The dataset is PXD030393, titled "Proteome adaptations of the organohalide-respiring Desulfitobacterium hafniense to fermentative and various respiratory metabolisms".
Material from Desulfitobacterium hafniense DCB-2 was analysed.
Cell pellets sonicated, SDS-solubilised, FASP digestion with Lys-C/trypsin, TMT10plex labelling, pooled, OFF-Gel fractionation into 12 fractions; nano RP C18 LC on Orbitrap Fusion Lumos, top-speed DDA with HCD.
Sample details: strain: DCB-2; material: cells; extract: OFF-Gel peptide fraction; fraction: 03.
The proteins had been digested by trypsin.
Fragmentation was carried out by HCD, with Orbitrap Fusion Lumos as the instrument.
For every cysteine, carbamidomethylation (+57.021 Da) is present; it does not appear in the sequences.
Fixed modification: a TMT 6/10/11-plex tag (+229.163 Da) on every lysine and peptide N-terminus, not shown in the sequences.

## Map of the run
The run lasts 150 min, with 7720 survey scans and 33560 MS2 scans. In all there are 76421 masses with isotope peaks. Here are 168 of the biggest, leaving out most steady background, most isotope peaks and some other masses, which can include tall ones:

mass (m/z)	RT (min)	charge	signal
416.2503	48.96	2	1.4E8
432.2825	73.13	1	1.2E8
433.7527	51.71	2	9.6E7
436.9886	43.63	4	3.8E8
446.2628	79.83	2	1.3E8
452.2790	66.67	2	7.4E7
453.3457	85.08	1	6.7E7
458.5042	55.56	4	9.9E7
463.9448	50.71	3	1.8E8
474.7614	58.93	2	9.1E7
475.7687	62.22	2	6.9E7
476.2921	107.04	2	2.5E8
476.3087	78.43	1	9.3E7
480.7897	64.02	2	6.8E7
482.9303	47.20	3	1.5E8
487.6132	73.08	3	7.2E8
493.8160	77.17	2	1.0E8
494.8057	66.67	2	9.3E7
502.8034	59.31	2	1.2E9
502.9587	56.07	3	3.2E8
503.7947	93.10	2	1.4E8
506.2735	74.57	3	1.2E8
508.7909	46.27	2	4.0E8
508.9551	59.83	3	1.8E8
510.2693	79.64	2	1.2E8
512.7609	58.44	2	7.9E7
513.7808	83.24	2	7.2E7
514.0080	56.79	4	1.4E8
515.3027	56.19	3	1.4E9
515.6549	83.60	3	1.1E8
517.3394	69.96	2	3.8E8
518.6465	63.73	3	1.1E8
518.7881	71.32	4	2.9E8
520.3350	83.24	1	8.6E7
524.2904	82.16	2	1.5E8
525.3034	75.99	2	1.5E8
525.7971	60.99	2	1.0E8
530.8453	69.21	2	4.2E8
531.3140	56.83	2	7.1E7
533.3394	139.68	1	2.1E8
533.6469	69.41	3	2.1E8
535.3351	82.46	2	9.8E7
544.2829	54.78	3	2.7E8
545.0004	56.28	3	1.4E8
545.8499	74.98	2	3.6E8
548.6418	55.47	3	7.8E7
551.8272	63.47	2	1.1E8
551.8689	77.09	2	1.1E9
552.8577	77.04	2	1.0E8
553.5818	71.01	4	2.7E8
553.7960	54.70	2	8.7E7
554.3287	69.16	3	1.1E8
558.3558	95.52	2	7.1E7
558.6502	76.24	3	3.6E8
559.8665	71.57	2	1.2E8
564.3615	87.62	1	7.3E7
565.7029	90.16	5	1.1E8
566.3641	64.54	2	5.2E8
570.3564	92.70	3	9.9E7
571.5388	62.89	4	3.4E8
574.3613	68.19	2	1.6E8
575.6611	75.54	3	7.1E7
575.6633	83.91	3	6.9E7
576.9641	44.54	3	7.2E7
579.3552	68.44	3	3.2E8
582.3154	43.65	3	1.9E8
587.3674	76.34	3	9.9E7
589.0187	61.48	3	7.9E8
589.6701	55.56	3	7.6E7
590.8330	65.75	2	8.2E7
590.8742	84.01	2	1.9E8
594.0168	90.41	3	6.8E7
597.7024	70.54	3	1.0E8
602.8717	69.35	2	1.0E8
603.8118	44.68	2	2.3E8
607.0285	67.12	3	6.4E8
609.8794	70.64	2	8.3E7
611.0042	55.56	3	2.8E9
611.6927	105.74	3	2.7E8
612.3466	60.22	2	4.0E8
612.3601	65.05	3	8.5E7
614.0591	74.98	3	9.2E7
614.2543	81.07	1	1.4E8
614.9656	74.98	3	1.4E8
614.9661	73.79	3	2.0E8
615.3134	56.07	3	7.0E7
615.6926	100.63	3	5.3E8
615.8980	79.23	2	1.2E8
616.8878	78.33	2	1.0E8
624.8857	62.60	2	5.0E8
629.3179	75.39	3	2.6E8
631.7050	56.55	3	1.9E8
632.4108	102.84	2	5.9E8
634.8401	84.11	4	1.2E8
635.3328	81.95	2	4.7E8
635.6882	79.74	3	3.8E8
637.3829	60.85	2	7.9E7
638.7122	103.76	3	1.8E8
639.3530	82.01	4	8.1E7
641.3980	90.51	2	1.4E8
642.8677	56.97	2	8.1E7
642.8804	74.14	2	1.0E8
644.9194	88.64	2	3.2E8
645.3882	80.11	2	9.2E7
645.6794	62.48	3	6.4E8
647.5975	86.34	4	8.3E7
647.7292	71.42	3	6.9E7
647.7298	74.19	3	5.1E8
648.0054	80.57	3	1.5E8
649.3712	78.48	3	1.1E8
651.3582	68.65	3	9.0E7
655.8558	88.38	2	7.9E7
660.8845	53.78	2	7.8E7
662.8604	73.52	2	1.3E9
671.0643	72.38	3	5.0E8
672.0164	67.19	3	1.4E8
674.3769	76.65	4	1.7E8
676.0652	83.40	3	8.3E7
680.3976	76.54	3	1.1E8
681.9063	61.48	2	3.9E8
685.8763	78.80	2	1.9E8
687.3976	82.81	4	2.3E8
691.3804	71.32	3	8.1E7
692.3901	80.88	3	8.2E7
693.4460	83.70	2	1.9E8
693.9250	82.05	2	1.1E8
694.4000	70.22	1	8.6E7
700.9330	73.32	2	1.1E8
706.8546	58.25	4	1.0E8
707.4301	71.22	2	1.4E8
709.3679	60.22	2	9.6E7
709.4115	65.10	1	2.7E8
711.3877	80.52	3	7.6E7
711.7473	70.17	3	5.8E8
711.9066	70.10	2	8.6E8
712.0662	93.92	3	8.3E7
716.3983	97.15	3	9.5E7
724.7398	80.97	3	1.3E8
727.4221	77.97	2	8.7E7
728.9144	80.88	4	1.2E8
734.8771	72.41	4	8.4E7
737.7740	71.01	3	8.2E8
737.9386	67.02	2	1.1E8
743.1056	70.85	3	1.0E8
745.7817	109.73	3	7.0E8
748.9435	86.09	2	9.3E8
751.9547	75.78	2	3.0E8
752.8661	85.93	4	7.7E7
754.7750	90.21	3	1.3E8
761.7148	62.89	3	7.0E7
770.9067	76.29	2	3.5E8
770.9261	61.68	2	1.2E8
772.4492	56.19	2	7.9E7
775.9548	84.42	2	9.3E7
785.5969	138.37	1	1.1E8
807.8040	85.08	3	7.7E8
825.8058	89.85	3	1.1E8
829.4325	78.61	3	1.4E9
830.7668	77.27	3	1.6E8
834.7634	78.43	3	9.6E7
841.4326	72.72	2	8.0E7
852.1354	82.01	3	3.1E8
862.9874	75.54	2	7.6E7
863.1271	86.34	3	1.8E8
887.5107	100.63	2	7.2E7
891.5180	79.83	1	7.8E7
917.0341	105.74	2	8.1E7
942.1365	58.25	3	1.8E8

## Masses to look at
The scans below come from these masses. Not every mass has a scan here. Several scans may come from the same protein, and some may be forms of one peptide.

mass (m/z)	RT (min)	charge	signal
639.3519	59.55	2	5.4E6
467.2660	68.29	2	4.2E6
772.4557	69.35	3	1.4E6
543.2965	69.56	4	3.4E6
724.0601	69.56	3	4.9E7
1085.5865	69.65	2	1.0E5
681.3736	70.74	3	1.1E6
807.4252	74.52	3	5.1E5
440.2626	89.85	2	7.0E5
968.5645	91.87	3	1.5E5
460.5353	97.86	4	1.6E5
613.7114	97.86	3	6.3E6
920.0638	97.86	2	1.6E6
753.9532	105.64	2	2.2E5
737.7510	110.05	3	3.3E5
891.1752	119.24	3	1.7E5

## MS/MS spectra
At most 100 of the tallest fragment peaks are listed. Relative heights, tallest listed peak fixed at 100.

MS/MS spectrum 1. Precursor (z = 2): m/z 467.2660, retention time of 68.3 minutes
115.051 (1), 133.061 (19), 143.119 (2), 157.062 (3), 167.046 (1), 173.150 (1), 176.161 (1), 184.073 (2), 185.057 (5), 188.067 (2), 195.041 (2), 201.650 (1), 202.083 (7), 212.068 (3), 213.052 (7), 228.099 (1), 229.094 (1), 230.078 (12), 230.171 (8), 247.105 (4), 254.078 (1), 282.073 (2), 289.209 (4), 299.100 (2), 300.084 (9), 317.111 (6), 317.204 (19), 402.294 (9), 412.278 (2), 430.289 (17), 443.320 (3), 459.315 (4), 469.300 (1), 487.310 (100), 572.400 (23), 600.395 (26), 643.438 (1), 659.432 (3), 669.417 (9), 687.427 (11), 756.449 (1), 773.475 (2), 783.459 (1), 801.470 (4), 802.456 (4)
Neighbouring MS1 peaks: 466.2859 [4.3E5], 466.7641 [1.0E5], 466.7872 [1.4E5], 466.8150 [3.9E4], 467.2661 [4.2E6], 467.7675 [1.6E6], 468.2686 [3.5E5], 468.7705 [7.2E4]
What it could be:
1) SIGISNN [99%]
Peak identities:
| m/z | ion |
|---|---|
| 133.061 | y_1 +N |
| 247.105 | y_2 +N |
| 317.204 | b_1 +S |
| 430.289 | b_2 +I |
| 487.310 | b_3 +G |
| 600.395 | b_4 +I |
| 687.427 | b_5 +S |
| 801.470 | b_6 +N |
| 115.051 | y_1-H2O |
| 229.094 | y_2-H2O |
| 230.078 | y_2-NH3 |
| 317.111 | y_3-NH3 |
| 412.278 | b_2-H2O |
| 469.300 | b_3-H2O |
| 669.417 | b_5-H2O |
| 783.459 | b_6-H2O |
| 289.209 | a_1 |
| 402.294 | a_2 |
| 459.315 | a_3 |
| 572.400 | a_4 |
| 659.432 | a_5 |
| 773.475 | a_6 |
| 184.073 | int SN-H2O |
| 202.083 | int SN |
| 230.171 | cleaved tag |

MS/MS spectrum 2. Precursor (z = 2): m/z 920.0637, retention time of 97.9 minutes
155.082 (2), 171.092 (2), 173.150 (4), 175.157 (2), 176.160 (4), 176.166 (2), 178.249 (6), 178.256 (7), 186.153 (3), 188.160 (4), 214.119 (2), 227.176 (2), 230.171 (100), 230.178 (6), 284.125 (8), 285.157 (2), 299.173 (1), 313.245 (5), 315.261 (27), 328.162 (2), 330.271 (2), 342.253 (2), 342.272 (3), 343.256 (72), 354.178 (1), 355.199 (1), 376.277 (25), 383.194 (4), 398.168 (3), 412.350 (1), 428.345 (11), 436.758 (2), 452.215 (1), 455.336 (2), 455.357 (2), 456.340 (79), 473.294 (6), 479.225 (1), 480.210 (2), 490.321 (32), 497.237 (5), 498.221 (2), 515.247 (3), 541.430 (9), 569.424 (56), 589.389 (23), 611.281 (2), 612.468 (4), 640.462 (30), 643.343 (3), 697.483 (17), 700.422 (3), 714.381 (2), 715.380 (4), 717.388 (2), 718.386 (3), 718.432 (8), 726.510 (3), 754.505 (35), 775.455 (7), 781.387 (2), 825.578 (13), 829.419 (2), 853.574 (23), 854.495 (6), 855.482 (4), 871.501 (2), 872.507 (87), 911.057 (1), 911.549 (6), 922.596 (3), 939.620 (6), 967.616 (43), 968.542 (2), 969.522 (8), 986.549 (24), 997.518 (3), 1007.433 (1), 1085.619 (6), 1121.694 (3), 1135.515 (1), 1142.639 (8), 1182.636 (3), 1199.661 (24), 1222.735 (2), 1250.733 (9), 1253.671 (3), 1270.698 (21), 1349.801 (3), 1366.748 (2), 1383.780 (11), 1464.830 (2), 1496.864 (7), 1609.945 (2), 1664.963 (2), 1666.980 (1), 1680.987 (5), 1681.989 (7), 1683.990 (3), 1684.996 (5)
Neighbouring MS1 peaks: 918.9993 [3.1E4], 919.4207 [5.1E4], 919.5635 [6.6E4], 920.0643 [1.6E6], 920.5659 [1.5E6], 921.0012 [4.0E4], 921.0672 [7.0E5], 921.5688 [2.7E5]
What it could be:
1) LLLAGGVNPGEVNK [99%]
Peak identities:
| m/z | ion |
|---|---|
| 376.277 | y_1 +K |
| 490.321 | y_2 +N |
| 589.389 | y_3 +V |
| 718.432 | y_4 +E |
| 775.455 | y_5 +G |
| 872.507 | y_6 +P |
| 986.549 | y_7 +N |
| 1085.619 | y_8 +V |
| 1142.639 | y_9 +G |
| 1199.661 | y_10 +G |
| 1270.698 | y_11 +A |
| 1383.780 | y_12 +L |
| 1496.864 | y_13 +L |
| 343.256 | b_1 +L |
| 456.340 | b_2 +L |
| 569.424 | b_3 +L |
| 640.462 | b_4 +A |
| 697.483 | b_5 +G |
| 754.505 | b_6 +G |
| 853.574 | b_7 +V |
| 967.616 | b_8 +N |
| 1121.694 | b_10 +PG |
| 1250.733 | b_11 +E |
| 1349.801 | b_12 +V |
| 473.294 | y_2-NH3 |
| 700.422 | y_4-H2O |
| 854.495 | y_6-H2O |
| 855.482 | y_6-NH3 |
| 968.542 | y_7-H2O |
| 969.522 | y_7-NH3 |
| 1182.636 | y_10-NH3 |
| 1253.671 | y_11-NH3 |
| 1366.748 | y_12-NH3 |
| 315.261 | a_1 |
| 428.345 | a_2 |
| 541.430 | a_3 |
| 612.468 | a_4 |
| 726.510 | a_6 |
| 825.578 | a_7 |
| 939.620 | a_8 |
| 1222.735 | a_11 |
| 911.057 | precursor-H2O++ |
| 911.549 | precursor-NH3++ |
| 155.082 | int PG |
| 214.119 | int VN |
| 227.176 | int LL |
| 284.125 | int PGE |
| 285.157 | int AGGV |
| 299.173 | int LAGG |
| 328.162 | int GGVN |
| 383.194 | int PGEV |
| 398.168 | int NPGE |
| 497.237 | int PGEVN |
| 230.171 | cleaved tag |

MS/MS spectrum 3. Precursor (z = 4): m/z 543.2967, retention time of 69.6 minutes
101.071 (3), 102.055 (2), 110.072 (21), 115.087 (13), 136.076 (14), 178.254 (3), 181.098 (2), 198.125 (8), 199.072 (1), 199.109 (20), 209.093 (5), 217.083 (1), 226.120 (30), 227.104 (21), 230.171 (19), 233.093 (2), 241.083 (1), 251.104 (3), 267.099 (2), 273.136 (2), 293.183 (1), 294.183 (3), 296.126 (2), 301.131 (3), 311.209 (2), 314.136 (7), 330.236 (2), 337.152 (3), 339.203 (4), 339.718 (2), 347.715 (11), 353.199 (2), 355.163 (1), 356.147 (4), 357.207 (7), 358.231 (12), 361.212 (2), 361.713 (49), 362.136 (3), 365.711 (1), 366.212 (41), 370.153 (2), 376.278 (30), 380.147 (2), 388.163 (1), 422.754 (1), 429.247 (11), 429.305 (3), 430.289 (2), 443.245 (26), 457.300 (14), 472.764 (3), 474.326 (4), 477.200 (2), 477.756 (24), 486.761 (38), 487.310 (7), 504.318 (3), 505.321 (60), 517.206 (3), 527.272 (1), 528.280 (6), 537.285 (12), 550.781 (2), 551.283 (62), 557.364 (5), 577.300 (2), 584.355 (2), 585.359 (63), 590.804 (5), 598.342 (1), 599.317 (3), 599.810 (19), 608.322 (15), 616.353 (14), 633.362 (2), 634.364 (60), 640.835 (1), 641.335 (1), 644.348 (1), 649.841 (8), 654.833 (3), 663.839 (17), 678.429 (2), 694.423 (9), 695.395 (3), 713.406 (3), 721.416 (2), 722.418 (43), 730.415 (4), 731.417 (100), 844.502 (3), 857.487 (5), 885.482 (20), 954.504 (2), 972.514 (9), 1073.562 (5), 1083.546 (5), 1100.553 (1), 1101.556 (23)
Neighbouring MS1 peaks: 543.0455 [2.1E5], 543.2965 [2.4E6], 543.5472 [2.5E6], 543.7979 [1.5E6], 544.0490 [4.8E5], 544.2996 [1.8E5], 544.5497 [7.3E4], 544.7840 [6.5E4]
What it could be:
1) QVQHYSEPQLPEEK [99%]
Peak identities:
| m/z | ion |
|---|---|
| 376.278 | y_1 +K |
| 505.321 | y_2 +E |
| 634.364 | y_3 +E |
| 731.417 | y_4 +P |
| 366.212 | y_4++ |
| 844.502 | y_5 +L |
| 422.754 | y_5++ |
| 358.231 | b_1 +Q |
| 457.300 | b_2 +V |
| 585.359 | b_3 +Q |
| 722.418 | b_4 +H |
| 361.713 | b_4++ |
| 885.482 | b_5 +Y |
| 443.245 | b_5++ |
| 972.514 | b_6 +S |
| 486.761 | b_6++ |
| 1101.556 | b_7 +E |
| 551.283 | b_7++ |
| 599.810 | b_8++ +P |
| 663.839 | b_9++ +Q |
| 487.310 | y_2-H2O |
| 616.353 | y_3-H2O |
| 713.406 | y_4-H2O |
| 357.207 | y_4-H2O++ |
| 353.199 | b_4-NH3++ |
| 954.504 | b_6-H2O |
| 477.756 | b_6-H2O++ |
| 1083.546 | b_7-H2O |
| 590.804 | b_8-H2O++ |
| 654.833 | b_9-H2O++ |
| 330.236 | a_1 |
| 429.305 | a_2 |
| 557.364 | a_3 |
| 694.423 | a_4 |
| 857.487 | a_5 |
| 1073.562 | a_7 |
| 198.125 | int PQ-CO |
| 199.072 | int SE-H2O |
| 199.109 | int EP-CO |
| 209.093 | int EP-H2O |
| 217.083 | int SE |
| 226.120 | int PQ |
| 227.104 | int EP |
| 233.093 | int YS-H2O |
| 251.104 | int YS |
| 273.136 | int HY-CO |
| 296.126 | int SEP-H2O |
| 301.131 | int HY |
| 314.136 | int SEP |
| 337.152 | int EPQ-H2O |
| 339.203 | int PQL |
| 355.163 | int EPQ |
| 356.147 | int PEE |
| 362.136 | int YSE-H2O |
| 370.153 | int HYS-H2O |
| 380.147 | int YSE |
| 388.163 | int HYS |
| 477.200 | int YSEP |
| 517.206 | int HYSE |
| 101.071 | Q immonium |
| 102.055 | E immonium |
| 110.072 | H immonium |
| 136.076 | Y immonium |
| 230.171 | cleaved tag |

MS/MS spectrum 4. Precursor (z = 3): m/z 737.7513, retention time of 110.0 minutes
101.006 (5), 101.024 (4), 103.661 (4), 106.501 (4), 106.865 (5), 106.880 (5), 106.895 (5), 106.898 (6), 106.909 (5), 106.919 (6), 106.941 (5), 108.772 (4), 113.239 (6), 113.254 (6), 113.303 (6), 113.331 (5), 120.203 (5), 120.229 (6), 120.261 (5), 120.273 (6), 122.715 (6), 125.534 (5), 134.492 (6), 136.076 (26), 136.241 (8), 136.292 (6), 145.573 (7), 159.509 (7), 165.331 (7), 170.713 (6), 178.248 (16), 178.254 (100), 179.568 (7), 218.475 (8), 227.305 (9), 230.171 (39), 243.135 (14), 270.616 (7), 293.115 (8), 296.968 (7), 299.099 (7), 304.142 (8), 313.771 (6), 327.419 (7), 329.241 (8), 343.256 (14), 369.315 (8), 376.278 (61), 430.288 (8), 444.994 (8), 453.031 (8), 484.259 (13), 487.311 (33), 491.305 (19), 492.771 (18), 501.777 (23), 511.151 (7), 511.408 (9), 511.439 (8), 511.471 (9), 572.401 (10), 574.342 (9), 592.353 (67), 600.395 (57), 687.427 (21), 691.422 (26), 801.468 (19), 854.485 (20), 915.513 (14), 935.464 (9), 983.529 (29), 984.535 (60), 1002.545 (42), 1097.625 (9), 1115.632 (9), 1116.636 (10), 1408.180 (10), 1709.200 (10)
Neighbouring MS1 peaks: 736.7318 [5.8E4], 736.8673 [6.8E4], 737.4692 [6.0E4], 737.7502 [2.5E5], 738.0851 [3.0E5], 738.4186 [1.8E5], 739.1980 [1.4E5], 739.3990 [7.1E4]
Compared with scan 1, the neutral mass is about 1277.71 Da heavier. Shared peaks include that scan's b_2, b_3, b_4, b_5 and b_6.
What it could be:
1) SIGISNNSIIEYVTDK [98%]
Peak identities:
| m/z | ion |
|---|---|
| 376.278 | y_1 +K |
| 491.305 | y_2 +D |
| 592.353 | y_3 +T |
| 691.422 | y_4 +V |
| 854.485 | y_5 +Y |
| 983.529 | y_6 +E |
| 430.288 | b_2 +SI |
| 487.311 | b_3 +G |
| 600.395 | b_4 +I |
| 687.427 | b_5 +S |
| 801.468 | b_6 +N |
| 915.513 | b_7 +N |
| 1002.545 | b_8 +S |
| 1115.632 | b_9 +I |
| 574.342 | y_3-H2O |
| 984.535 | b_8-H2O |
| 1097.625 | b_9-H2O |
| 572.401 | a_4 |
| 243.135 | int IE |
| 293.115 | int EY |
| 136.076 | Y immonium |
| 230.171 | cleaved tag |
| 1116.636 | b_9 13C |

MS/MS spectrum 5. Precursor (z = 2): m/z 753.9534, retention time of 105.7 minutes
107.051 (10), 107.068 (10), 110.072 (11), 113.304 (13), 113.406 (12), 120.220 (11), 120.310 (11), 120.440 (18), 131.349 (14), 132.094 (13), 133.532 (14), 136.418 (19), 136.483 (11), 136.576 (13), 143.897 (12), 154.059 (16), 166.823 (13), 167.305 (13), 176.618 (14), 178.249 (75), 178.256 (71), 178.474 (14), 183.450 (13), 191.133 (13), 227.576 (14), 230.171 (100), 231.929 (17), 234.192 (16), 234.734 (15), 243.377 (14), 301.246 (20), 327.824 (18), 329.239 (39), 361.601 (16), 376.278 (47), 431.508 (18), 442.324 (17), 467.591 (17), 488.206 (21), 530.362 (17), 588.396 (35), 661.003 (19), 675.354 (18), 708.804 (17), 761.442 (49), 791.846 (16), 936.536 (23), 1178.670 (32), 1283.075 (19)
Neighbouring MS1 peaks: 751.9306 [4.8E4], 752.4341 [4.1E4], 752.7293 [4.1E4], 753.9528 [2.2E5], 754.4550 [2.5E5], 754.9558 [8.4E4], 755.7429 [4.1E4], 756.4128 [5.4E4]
What it could be:
1) VLEW(+3.99)LQEK [90%]
Peak identities:
| m/z | ion |
|---|---|
| 376.278 | y_1 +K |
| 936.536 | y_5 |
| 1178.670 | y_7 +LE |
| 329.239 | b_1 +V |
| 442.324 | b_2 +L |
| 761.442 | b_4 +EW(+3.99) |
| 301.246 | a_1 |
| 230.171 | cleaved tag |

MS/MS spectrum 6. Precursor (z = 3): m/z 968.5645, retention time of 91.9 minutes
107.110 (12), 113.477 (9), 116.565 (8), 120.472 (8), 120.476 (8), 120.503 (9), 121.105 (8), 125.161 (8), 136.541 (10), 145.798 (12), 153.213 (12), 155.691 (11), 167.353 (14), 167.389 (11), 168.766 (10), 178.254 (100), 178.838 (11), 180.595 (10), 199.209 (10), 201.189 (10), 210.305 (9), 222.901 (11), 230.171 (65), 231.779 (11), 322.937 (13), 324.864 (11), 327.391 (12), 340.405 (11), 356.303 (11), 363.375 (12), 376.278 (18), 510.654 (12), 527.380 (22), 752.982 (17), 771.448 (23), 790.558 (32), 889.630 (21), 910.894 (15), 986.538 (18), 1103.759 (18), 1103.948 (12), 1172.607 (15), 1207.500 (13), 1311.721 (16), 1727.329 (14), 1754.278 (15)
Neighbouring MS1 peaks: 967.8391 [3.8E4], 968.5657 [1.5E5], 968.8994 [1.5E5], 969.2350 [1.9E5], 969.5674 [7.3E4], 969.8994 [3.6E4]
What it could be:
1) IIAEDSQGENLSQSVTIVGKK [90%]
Peak identities:
| m/z | ion |
|---|---|
| 376.278 | y_1 +K |
| 790.558 | y_3 +GK |
| 889.630 | y_4 +V |
| 1103.759 | y_6 +TI |
| 752.982 | y_10++ |
| 527.380 | b_3 +IIA |
| 771.448 | b_5 +ED |
| 986.538 | b_7 +SQ |
| 1172.607 | b_9 +GE |
| 230.171 | cleaved tag |

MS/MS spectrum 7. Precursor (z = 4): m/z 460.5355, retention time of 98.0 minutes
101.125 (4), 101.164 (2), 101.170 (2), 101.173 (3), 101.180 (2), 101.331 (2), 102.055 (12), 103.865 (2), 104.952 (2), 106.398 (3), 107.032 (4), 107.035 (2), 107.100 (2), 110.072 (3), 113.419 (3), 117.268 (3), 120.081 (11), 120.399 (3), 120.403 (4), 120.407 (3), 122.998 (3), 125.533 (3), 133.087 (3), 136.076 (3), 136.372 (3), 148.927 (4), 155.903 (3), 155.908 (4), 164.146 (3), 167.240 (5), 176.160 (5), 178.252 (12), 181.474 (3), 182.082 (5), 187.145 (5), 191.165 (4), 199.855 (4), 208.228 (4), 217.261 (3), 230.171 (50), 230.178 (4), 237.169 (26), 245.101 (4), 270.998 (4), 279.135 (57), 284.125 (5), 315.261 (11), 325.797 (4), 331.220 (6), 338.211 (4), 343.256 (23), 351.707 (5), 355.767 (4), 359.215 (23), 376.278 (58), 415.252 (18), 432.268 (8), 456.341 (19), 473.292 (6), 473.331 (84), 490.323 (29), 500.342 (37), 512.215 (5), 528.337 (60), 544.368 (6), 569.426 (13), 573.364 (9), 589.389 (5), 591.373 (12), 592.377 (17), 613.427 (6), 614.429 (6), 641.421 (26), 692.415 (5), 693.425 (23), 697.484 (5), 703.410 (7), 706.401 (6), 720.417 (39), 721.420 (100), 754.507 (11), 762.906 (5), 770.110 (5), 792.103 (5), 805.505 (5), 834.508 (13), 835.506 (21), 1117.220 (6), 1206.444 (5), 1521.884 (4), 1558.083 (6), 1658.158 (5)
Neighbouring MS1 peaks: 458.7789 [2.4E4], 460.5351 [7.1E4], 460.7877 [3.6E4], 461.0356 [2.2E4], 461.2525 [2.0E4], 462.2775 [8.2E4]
The same neutral mass as scan 2, in a different charge state and at about the same time. The peaks in common include scan 2's b_1, b_2, b_3, b_5, b_6, y_1, y_2 and y_3.
What it could be:
1) LLLAGGVNPGEVNK [99%]
Peak identities:
| m/z | ion |
|---|---|
| 376.278 | y_1 +K |
| 490.323 | y_2 +N |
| 589.389 | y_3 +V |
| 343.256 | b_1 +L |
| 456.341 | b_2 +L |
| 569.426 | b_3 +L |
| 697.484 | b_5 +AG |
| 754.507 | b_6 +G |
| 473.292 | y_2-NH3 |
| 315.261 | a_1 |
| 102.055 | E immonium |
| 230.171 | cleaved tag |

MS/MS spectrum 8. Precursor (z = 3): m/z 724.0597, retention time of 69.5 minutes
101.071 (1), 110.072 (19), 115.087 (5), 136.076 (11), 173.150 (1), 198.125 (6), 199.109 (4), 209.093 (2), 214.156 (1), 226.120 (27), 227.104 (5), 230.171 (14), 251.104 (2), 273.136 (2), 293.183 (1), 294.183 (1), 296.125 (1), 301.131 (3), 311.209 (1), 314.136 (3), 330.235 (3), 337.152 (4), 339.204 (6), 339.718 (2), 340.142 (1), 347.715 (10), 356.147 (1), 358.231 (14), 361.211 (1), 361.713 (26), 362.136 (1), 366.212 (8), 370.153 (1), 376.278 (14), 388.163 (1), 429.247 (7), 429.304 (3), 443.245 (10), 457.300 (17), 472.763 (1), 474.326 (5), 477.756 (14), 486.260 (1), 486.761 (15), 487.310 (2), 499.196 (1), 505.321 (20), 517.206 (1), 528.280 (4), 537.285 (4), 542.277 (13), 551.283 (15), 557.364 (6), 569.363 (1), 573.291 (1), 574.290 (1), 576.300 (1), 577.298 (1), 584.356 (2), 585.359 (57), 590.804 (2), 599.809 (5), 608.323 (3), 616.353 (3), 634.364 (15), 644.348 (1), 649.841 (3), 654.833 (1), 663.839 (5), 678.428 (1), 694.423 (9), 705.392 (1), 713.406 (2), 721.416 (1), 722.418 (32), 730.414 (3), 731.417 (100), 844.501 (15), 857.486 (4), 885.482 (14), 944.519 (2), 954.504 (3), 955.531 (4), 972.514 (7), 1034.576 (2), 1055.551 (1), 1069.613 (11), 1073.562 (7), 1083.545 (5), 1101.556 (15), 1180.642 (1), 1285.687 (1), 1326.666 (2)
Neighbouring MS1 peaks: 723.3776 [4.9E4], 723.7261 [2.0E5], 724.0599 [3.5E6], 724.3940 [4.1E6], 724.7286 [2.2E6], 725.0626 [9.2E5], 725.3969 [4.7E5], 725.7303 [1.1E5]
The same neutral mass as scan 3, in a different charge state and at about the same time. Shared peaks include that scan's b_8++, b_9++, y_1, y_2, y_3, y_4, y_4++ and y_5.
What it could be:
1) QVQHYSEPQLPEEK [99%]
Peak identities:
| m/z | ion |
|---|---|
| 376.278 | y_1 +K |
| 505.321 | y_2 +E |
| 634.364 | y_3 +E |
| 731.417 | y_4 +P |
| 366.212 | y_4++ |
| 844.501 | y_5 +L |
| 1069.613 | y_7 +PQ |
| 1285.687 | y_9 +SE |
| 358.231 | b_1 +Q |
| 457.300 | b_2 +V |
| 585.359 | b_3 +Q |
| 722.418 | b_4 +H |
| 361.713 | b_4++ |
| 885.482 | b_5 +Y |
| 443.245 | b_5++ |
| 972.514 | b_6 +S |
| 486.761 | b_6++ |
| 1101.556 | b_7 +E |
| 551.283 | b_7++ |
| 599.809 | b_8++ +P |
| 1326.666 | b_9 +Q |
| 663.839 | b_9++ |
| 487.310 | y_2-H2O |
| 616.353 | y_3-H2O |
| 713.406 | y_4-H2O |
| 955.531 | y_6-NH3 |
| 1180.642 | y_8-H2O |
| 705.392 | b_4-NH3 |
| 954.504 | b_6-H2O |
| 477.756 | b_6-H2O++ |
| 1083.545 | b_7-H2O |
| 542.277 | b_7-H2O++ |
| 590.804 | b_8-H2O++ |
| 654.833 | b_9-H2O++ |
| 330.235 | a_1 |
| 429.304 | a_2 |
| 557.364 | a_3 |
| 694.423 | a_4 |
| 857.486 | a_5 |
| 944.519 | a_6 |
| 1073.562 | a_7 |
| 198.125 | int PQ-CO |
| 199.109 | int EP-CO |
| 209.093 | int EP-H2O |
| 226.120 | int PQ |
| 227.104 | int EP |
| 251.104 | int YS |
| 273.136 | int HY-CO |
| 296.125 | int SEP-H2O |
| 301.131 | int HY |
| 314.136 | int SEP |
| 339.204 | int PQL |
| 356.147 | int PEE |
| 370.153 | int HYS-H2O |
| 388.163 | int HYS |
| 517.206 | int HYSE |
| 101.071 | Q immonium |
| 110.072 | H immonium |
| 136.076 | Y immonium |
| 230.171 | cleaved tag |

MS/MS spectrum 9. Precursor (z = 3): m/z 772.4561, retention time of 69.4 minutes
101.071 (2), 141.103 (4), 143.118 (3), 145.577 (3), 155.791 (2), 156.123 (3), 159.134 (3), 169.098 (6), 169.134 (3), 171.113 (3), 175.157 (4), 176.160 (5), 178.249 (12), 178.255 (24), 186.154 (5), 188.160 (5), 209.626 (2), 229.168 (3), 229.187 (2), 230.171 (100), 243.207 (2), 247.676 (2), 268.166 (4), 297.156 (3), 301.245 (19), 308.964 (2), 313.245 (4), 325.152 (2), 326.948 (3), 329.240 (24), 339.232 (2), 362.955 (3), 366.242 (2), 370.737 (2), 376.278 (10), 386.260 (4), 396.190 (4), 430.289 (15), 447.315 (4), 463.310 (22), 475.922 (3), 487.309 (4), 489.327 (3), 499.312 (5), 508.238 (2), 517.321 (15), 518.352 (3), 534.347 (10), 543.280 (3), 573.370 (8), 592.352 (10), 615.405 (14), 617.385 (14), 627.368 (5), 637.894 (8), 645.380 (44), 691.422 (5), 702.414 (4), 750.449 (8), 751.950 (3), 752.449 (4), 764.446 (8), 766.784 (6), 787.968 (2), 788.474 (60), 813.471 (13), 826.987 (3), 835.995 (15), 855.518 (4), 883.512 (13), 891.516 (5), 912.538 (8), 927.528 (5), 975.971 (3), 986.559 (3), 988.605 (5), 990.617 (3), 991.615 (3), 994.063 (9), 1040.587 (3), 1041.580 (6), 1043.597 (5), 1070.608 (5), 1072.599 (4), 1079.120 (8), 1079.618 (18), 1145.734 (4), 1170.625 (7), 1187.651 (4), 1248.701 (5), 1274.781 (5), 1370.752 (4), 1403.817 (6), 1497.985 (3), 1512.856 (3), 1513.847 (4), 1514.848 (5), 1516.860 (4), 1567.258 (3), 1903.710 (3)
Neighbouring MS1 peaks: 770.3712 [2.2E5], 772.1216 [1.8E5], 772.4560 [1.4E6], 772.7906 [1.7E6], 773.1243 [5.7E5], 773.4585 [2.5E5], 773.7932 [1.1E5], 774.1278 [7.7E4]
What it could be:
1) VTSQPAVEEKPVQSK via the M+1 peak [90%]
Peak identities:
| m/z | ion |
|---|---|
| 376.278 | y_1 +K |
| 463.310 | y_2 +S |
| 329.240 | b_1 +V |
| 430.289 | b_2 +T |
| 517.321 | b_3 +S |
| 645.380 | b_4 +Q |
| 813.471 | b_6 +PA |
| 912.538 | b_7 +V |
| 1041.580 | b_8 +E |
| 1170.625 | b_9 +E |
| 764.446 | b_10++ +K |
| 826.987 | y_11-NH3++ |
| 499.312 | b_3-H2O |
| 627.368 | b_4-H2O |
| 301.245 | a_1 |
| 489.327 | a_3 |
| 617.385 | a_4 |
| 268.166 | int PAV |
| 297.156 | int QPA |
| 883.512 | int PAVEEK |
| 101.071 | Q immonium |
| 230.171 | cleaved tag |

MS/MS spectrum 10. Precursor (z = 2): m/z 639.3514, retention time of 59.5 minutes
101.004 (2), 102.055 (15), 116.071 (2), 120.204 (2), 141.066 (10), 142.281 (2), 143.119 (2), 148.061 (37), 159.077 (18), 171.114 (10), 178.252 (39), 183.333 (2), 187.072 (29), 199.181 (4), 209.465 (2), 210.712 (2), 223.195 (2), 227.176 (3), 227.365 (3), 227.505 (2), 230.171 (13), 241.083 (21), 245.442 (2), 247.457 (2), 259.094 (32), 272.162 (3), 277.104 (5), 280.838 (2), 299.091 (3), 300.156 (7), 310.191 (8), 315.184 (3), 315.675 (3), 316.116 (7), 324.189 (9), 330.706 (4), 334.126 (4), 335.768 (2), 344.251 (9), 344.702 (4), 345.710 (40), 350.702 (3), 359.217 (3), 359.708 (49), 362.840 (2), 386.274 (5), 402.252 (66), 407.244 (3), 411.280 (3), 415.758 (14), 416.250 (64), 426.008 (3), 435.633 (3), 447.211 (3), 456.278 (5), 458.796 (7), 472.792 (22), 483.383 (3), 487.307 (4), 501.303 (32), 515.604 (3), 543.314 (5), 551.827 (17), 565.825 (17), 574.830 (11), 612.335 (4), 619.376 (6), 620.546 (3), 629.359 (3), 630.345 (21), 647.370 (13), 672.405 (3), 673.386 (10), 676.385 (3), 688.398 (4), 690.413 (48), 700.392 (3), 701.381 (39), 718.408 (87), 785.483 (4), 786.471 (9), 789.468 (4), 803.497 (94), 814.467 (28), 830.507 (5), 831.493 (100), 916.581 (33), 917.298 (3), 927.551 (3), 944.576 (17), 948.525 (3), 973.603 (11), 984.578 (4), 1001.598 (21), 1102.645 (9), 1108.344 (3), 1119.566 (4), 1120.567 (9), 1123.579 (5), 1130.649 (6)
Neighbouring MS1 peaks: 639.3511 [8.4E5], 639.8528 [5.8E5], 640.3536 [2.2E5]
What it could be:
1) RSSSAIIGEE [99%]
Peak identities:
| m/z | ion |
|---|---|
| 148.061 | y_1 +E |
| 277.104 | y_2 +E |
| 334.126 | y_3 +G |
| 447.211 | y_4 +I |
| 386.274 | b_1 +R |
| 647.370 | b_4 +SSS |
| 718.408 | b_5 +A |
| 359.708 | b_5++ |
| 831.493 | b_6 +I |
| 416.250 | b_6++ |
| 944.576 | b_7 +I |
| 472.792 | b_7++ |
| 1001.598 | b_8 +G |
| 501.303 | b_8++ |
| 1130.649 | b_9 +E |
| 565.825 | b_9++ |
| 259.094 | y_2-H2O |
| 316.116 | y_3-H2O |
| 456.278 | b_2-NH3 |
| 543.314 | b_3-NH3 |
| 629.359 | b_4-H2O |
| 700.392 | b_5-H2O |
| 701.381 | b_5-NH3 |
| 350.702 | b_5-H2O++ |
| 814.467 | b_6-NH3 |
| 407.244 | b_6-H2O++ |
| 927.551 | b_7-NH3 |
| 984.578 | b_8-NH3 |
| 619.376 | a_4 |
| 690.413 | a_5 |
| 803.497 | a_6 |
| 916.581 | a_7 |
| 973.603 | a_8 |
| 1102.645 | a_9 |
| 630.345 | precursor-H2O++ |
| 141.066 | int SA-H2O |
| 143.119 | int IG-CO |
| 159.077 | int SA |
| 171.114 | int IG |
| 187.072 | int GE |
| 199.181 | int II-CO |
| 227.176 | int II |
| 272.162 | int SAI |
| 300.156 | int IGE |
| 102.055 | E immonium |
| 230.171 | cleaved tag |

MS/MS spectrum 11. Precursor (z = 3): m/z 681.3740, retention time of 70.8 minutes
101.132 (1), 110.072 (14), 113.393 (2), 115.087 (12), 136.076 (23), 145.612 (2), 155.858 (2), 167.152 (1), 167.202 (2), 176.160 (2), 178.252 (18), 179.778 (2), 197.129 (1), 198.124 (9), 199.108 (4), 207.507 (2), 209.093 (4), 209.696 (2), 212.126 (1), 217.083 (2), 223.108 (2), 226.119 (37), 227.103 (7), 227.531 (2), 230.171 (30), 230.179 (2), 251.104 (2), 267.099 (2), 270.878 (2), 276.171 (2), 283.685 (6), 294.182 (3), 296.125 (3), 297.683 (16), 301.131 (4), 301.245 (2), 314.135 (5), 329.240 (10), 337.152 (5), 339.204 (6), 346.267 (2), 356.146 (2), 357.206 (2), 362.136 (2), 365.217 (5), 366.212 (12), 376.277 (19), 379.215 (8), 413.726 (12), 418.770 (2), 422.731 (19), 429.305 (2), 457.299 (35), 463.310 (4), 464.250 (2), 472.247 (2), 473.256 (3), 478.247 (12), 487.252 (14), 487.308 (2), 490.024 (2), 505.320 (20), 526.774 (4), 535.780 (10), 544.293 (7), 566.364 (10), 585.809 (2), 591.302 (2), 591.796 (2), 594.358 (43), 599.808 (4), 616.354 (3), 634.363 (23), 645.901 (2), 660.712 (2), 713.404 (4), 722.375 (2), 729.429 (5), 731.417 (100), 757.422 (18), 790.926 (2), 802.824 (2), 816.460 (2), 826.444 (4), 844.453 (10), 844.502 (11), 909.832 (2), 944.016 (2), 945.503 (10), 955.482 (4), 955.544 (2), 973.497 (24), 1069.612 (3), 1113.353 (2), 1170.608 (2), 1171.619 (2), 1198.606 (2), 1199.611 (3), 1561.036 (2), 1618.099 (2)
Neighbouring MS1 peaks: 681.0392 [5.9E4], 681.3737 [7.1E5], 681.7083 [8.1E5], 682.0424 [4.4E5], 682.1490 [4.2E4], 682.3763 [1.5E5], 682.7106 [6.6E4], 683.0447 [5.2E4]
Against scan 8, this peptide measures about 128.06 Da lighter. Shared peaks include scan 8's y_1, y_2, y_3, y_4, y_4++, y_5 and y_7. Moved by the same mass, divided by the ion's charge: that scan's b_2 to 329.240 (b_1 here), b_3 to 457.299 (b_2 here), b_4 to 594.358 (b_3 here), b_4++ to 297.683 (b_3++ here), b_5 to 757.422 (b_4 here).
What it could be:
1) VQHYSEPQLPEEK [99%]
Peak identities:
| m/z | ion |
|---|---|
| 376.277 | y_1 +K |
| 505.320 | y_2 +E |
| 634.363 | y_3 +E |
| 731.417 | y_4 +P |
| 366.212 | y_4++ |
| 844.502 | y_5 +L |
| 1069.612 | y_7 +PQ |
| 329.240 | b_1 +V |
| 457.299 | b_2 +Q |
| 594.358 | b_3 +H |
| 297.683 | b_3++ |
| 757.422 | b_4 +Y |
| 379.215 | b_4++ |
| 844.453 | b_5 +S |
| 422.731 | b_5++ |
| 973.497 | b_6 +E |
| 487.252 | b_6++ |
| 535.780 | b_7++ +P |
| 1198.606 | b_8 +Q |
| 599.808 | b_8++ |
| 487.308 | y_2-H2O |
| 616.354 | y_3-H2O |
| 713.404 | y_4-H2O |
| 357.206 | y_4-H2O++ |
| 826.444 | b_5-H2O |
| 413.726 | b_5-H2O++ |
| 955.482 | b_6-H2O |
| 478.247 | b_6-H2O++ |
| 526.774 | b_7-H2O++ |
| 301.245 | a_1 |
| 429.305 | a_2 |
| 566.364 | a_3 |
| 729.429 | a_4 |
| 816.460 | a_5 |
| 945.503 | a_6 |
| 1170.608 | a_8 |
| 198.124 | int PQ-CO |
| 199.108 | int EP-CO |
| 209.093 | int EP-H2O |
| 217.083 | int SE |
| 223.108 | int YS-CO |
| 226.119 | int PQ |
| 227.103 | int EP |
| 251.104 | int YS |
| 296.125 | int SEP-H2O |
| 301.131 | int HY |
| 314.135 | int SEP |
| 339.204 | int PQL |
| 356.146 | int PEE |
| 110.072 | H immonium |
| 136.076 | Y immonium |
| 230.171 | cleaved tag |
| 1171.619 | a_8 13C |
| 1199.611 | b_8 13C |

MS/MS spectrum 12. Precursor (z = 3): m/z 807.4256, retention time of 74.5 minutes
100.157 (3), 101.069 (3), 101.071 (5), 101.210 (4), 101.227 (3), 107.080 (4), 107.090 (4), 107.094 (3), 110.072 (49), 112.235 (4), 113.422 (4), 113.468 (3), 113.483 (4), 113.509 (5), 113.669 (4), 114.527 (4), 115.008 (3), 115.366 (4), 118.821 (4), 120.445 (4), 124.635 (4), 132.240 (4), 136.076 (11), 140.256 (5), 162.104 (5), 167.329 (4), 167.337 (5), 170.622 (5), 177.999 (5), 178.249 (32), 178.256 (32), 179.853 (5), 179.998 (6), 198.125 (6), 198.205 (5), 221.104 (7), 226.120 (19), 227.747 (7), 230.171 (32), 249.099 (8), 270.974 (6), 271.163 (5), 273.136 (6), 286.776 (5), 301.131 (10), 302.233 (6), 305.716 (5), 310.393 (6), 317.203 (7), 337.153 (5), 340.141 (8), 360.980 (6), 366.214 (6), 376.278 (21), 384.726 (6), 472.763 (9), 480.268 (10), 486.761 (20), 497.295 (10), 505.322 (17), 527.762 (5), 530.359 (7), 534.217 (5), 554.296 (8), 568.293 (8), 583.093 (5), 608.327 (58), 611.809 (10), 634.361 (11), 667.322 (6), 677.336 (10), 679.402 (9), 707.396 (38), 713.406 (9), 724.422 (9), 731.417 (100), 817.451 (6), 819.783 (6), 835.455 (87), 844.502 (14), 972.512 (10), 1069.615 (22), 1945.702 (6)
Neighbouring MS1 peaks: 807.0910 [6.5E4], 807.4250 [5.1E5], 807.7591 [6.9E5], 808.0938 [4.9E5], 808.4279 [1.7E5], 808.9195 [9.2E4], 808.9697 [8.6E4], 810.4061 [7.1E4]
Relative to scan 3, the neutral mass is about 250.10 Da heavier. Recurring here: scan 3's y_1, y_2, y_3, y_4, y_4++ and y_5. Moved by the same mass, divided by the ion's charge: scan 3's b_1 to 608.327 (b_3 here), b_2 to 707.396 (b_4 here), b_3 to 835.455 (b_5 here), b_4 to 972.512 (b_6 here), b_4++ to 486.761 (b_6++ here).
What it could be:
1) SYQVQHYSEPQLPEEK [99%]
Peak identities:
| m/z | ion |
|---|---|
| 376.278 | y_1 +K |
| 505.322 | y_2 +E |
| 634.361 | y_3 +E |
| 731.417 | y_4 +P |
| 366.214 | y_4++ |
| 844.502 | y_5 +L |
| 1069.615 | y_7 +PQ |
| 317.203 | b_1 +S |
| 480.268 | b_2 +Y |
| 608.327 | b_3 +Q |
| 707.396 | b_4 +V |
| 835.455 | b_5 +Q |
| 972.512 | b_6 +H |
| 486.761 | b_6++ |
| 568.293 | b_7++ +Y |
| 611.809 | b_8++ +S |
| 713.406 | y_4-H2O |
| 817.451 | b_5-H2O |
| 667.322 | b_9-H2O++ |
| 679.402 | a_4 |
| 198.125 | int PQ-CO |
| 226.120 | int PQ |
| 273.136 | int HY-CO |
| 301.131 | int HY |
| 101.071 | Q immonium |
| 110.072 | H immonium |
| 136.076 | Y immonium |
| 230.171 | cleaved tag |

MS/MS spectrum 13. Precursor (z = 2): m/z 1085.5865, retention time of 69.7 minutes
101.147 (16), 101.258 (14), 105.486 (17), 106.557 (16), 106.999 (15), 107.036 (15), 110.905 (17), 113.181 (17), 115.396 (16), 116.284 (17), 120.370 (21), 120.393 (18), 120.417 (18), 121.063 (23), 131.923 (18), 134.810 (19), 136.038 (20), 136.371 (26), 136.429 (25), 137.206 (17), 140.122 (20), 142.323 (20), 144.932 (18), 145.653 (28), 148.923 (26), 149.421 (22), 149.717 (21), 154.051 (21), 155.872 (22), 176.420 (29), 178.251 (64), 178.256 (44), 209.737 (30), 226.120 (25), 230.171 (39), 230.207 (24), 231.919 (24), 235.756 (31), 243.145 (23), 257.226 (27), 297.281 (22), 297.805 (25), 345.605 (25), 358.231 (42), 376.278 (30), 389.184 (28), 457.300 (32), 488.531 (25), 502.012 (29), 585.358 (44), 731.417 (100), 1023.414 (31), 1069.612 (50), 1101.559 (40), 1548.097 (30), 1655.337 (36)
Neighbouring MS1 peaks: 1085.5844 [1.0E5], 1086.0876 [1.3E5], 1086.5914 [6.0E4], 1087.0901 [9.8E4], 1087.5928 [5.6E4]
The same neutral mass as scan 3, at another charge and at about the same time. The peaks in common include scan 3's b_1, b_2, b_3, b_7, y_1 and y_4.
What it could be:
1) QVQHYSEPQLPEEK [80%]
2) other [20%]
Peak identities:
| m/z | ion |
|---|---|
| 376.278 | y_1 +K |
| 731.417 | y_4 +PEE |
| 1069.612 | y_7 +PQL |
| 358.231 | b_1 +Q |
| 457.300 | b_2 +V |
| 585.358 | b_3 +Q |
| 1101.559 | b_7 |
| 230.171 | cleaved tag |

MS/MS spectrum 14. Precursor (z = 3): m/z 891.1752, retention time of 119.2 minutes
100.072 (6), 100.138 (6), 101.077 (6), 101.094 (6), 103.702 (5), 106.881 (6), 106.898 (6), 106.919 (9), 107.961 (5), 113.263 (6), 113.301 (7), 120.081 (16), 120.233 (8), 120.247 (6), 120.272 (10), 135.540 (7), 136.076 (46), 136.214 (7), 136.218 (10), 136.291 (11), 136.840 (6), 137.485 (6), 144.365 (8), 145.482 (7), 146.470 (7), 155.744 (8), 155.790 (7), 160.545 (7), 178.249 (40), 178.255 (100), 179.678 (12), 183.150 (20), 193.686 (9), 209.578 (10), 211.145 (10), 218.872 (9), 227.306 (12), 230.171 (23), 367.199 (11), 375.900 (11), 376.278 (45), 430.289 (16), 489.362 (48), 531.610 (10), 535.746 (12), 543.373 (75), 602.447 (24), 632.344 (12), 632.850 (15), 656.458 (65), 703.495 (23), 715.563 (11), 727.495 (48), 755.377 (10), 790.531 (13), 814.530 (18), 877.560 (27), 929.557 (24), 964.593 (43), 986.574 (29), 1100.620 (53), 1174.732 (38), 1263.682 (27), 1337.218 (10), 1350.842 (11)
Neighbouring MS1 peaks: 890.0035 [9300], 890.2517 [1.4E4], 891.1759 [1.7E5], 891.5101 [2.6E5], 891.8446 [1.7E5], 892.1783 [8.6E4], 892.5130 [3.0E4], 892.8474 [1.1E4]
What it could be:
1) SLIIASDGNYFSPISSSTLLK [99%]
Peak identities:
| m/z | ion |
|---|---|
| 376.278 | y_1 +K |
| 489.362 | y_2 +L |
| 602.447 | y_3 +L |
| 703.495 | y_4 +T |
| 790.531 | y_5 +S |
| 877.560 | y_6 +S |
| 964.593 | y_7 +S |
| 1174.732 | y_9 +PI |
| 430.289 | b_2 +SL |
| 543.373 | b_3 +I |
| 656.458 | b_4 +I |
| 727.495 | b_5 +A |
| 814.530 | b_6 +S |
| 929.557 | b_7 +D |
| 986.574 | b_8 +G |
| 1100.620 | b_9 +N |
| 1263.682 | b_10 +Y |
| 183.150 | int PI-CO |
| 211.145 | int PI |
| 120.081 | F immonium |
| 136.076 | Y immonium |
| 230.171 | cleaved tag |

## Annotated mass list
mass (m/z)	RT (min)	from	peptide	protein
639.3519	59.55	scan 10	RSSSAIIGEE	DUF370 domain-containing protein (B8FXW9)
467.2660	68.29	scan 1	SIGISNN	NMT1/THI5 like domain protein (B8FW73)
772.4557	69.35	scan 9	VTSQPAVEEKPVQSK via the M+1 peak	-
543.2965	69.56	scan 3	QVQHYSEPQLPEEK	NMT1/THI5 like domain protein (B8FW73)
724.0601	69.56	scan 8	QVQHYSEPQLPEEK	NMT1/THI5 like domain protein (B8FW73)
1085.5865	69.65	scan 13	QVQHYSEPQLPEEK (uncertain)	NMT1/THI5 like domain protein (B8FW73), if the peptide is right
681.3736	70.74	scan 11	VQHYSEPQLPEEK	NMT1/THI5 like domain protein (B8FW73)
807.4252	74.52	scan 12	SYQVQHYSEPQLPEEK	NMT1/THI5 like domain protein (B8FW73)
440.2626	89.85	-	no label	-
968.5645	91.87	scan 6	IIAEDSQGENLSQSVTIVGKK	NMT1/THI5 like domain protein (B8FW73)
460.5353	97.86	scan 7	LLLAGGVNPGEVNK	NMT1/THI5 like domain protein (B8FW73)
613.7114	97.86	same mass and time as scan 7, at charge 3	LLLAGGVNPGEVNK	NMT1/THI5 like domain protein (B8FW73)
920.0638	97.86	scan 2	LLLAGGVNPGEVNK	NMT1/THI5 like domain protein (B8FW73)
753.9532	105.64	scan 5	VLEW(+3.99)LQEK	NMT1/THI5 like domain protein (B8FW73)
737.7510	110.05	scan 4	SIGISNNSIIEYVTDK	NMT1/THI5 like domain protein (B8FW73)
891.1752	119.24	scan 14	SLIIASDGNYFSPISSSTLLK	DUF370 domain-containing protein (B8FXW9)

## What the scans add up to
- Scans 1, 2, 3, 4, 5, 6, 7, 8, 11 and 12: 8 peptides of NMT1/THI5 like domain protein (Dhaf_2659, B8FW73). These scans cover residues 145-174, 212-232, 279-294 and 299-306 of its 324 residues. Scan 13 may belong here too.
- Scans 10 and 14: 2 peptides of DUF370 domain-containing protein (Dhaf_0004, B8FXW9). These scans cover residues 55-85 of its 85 residues.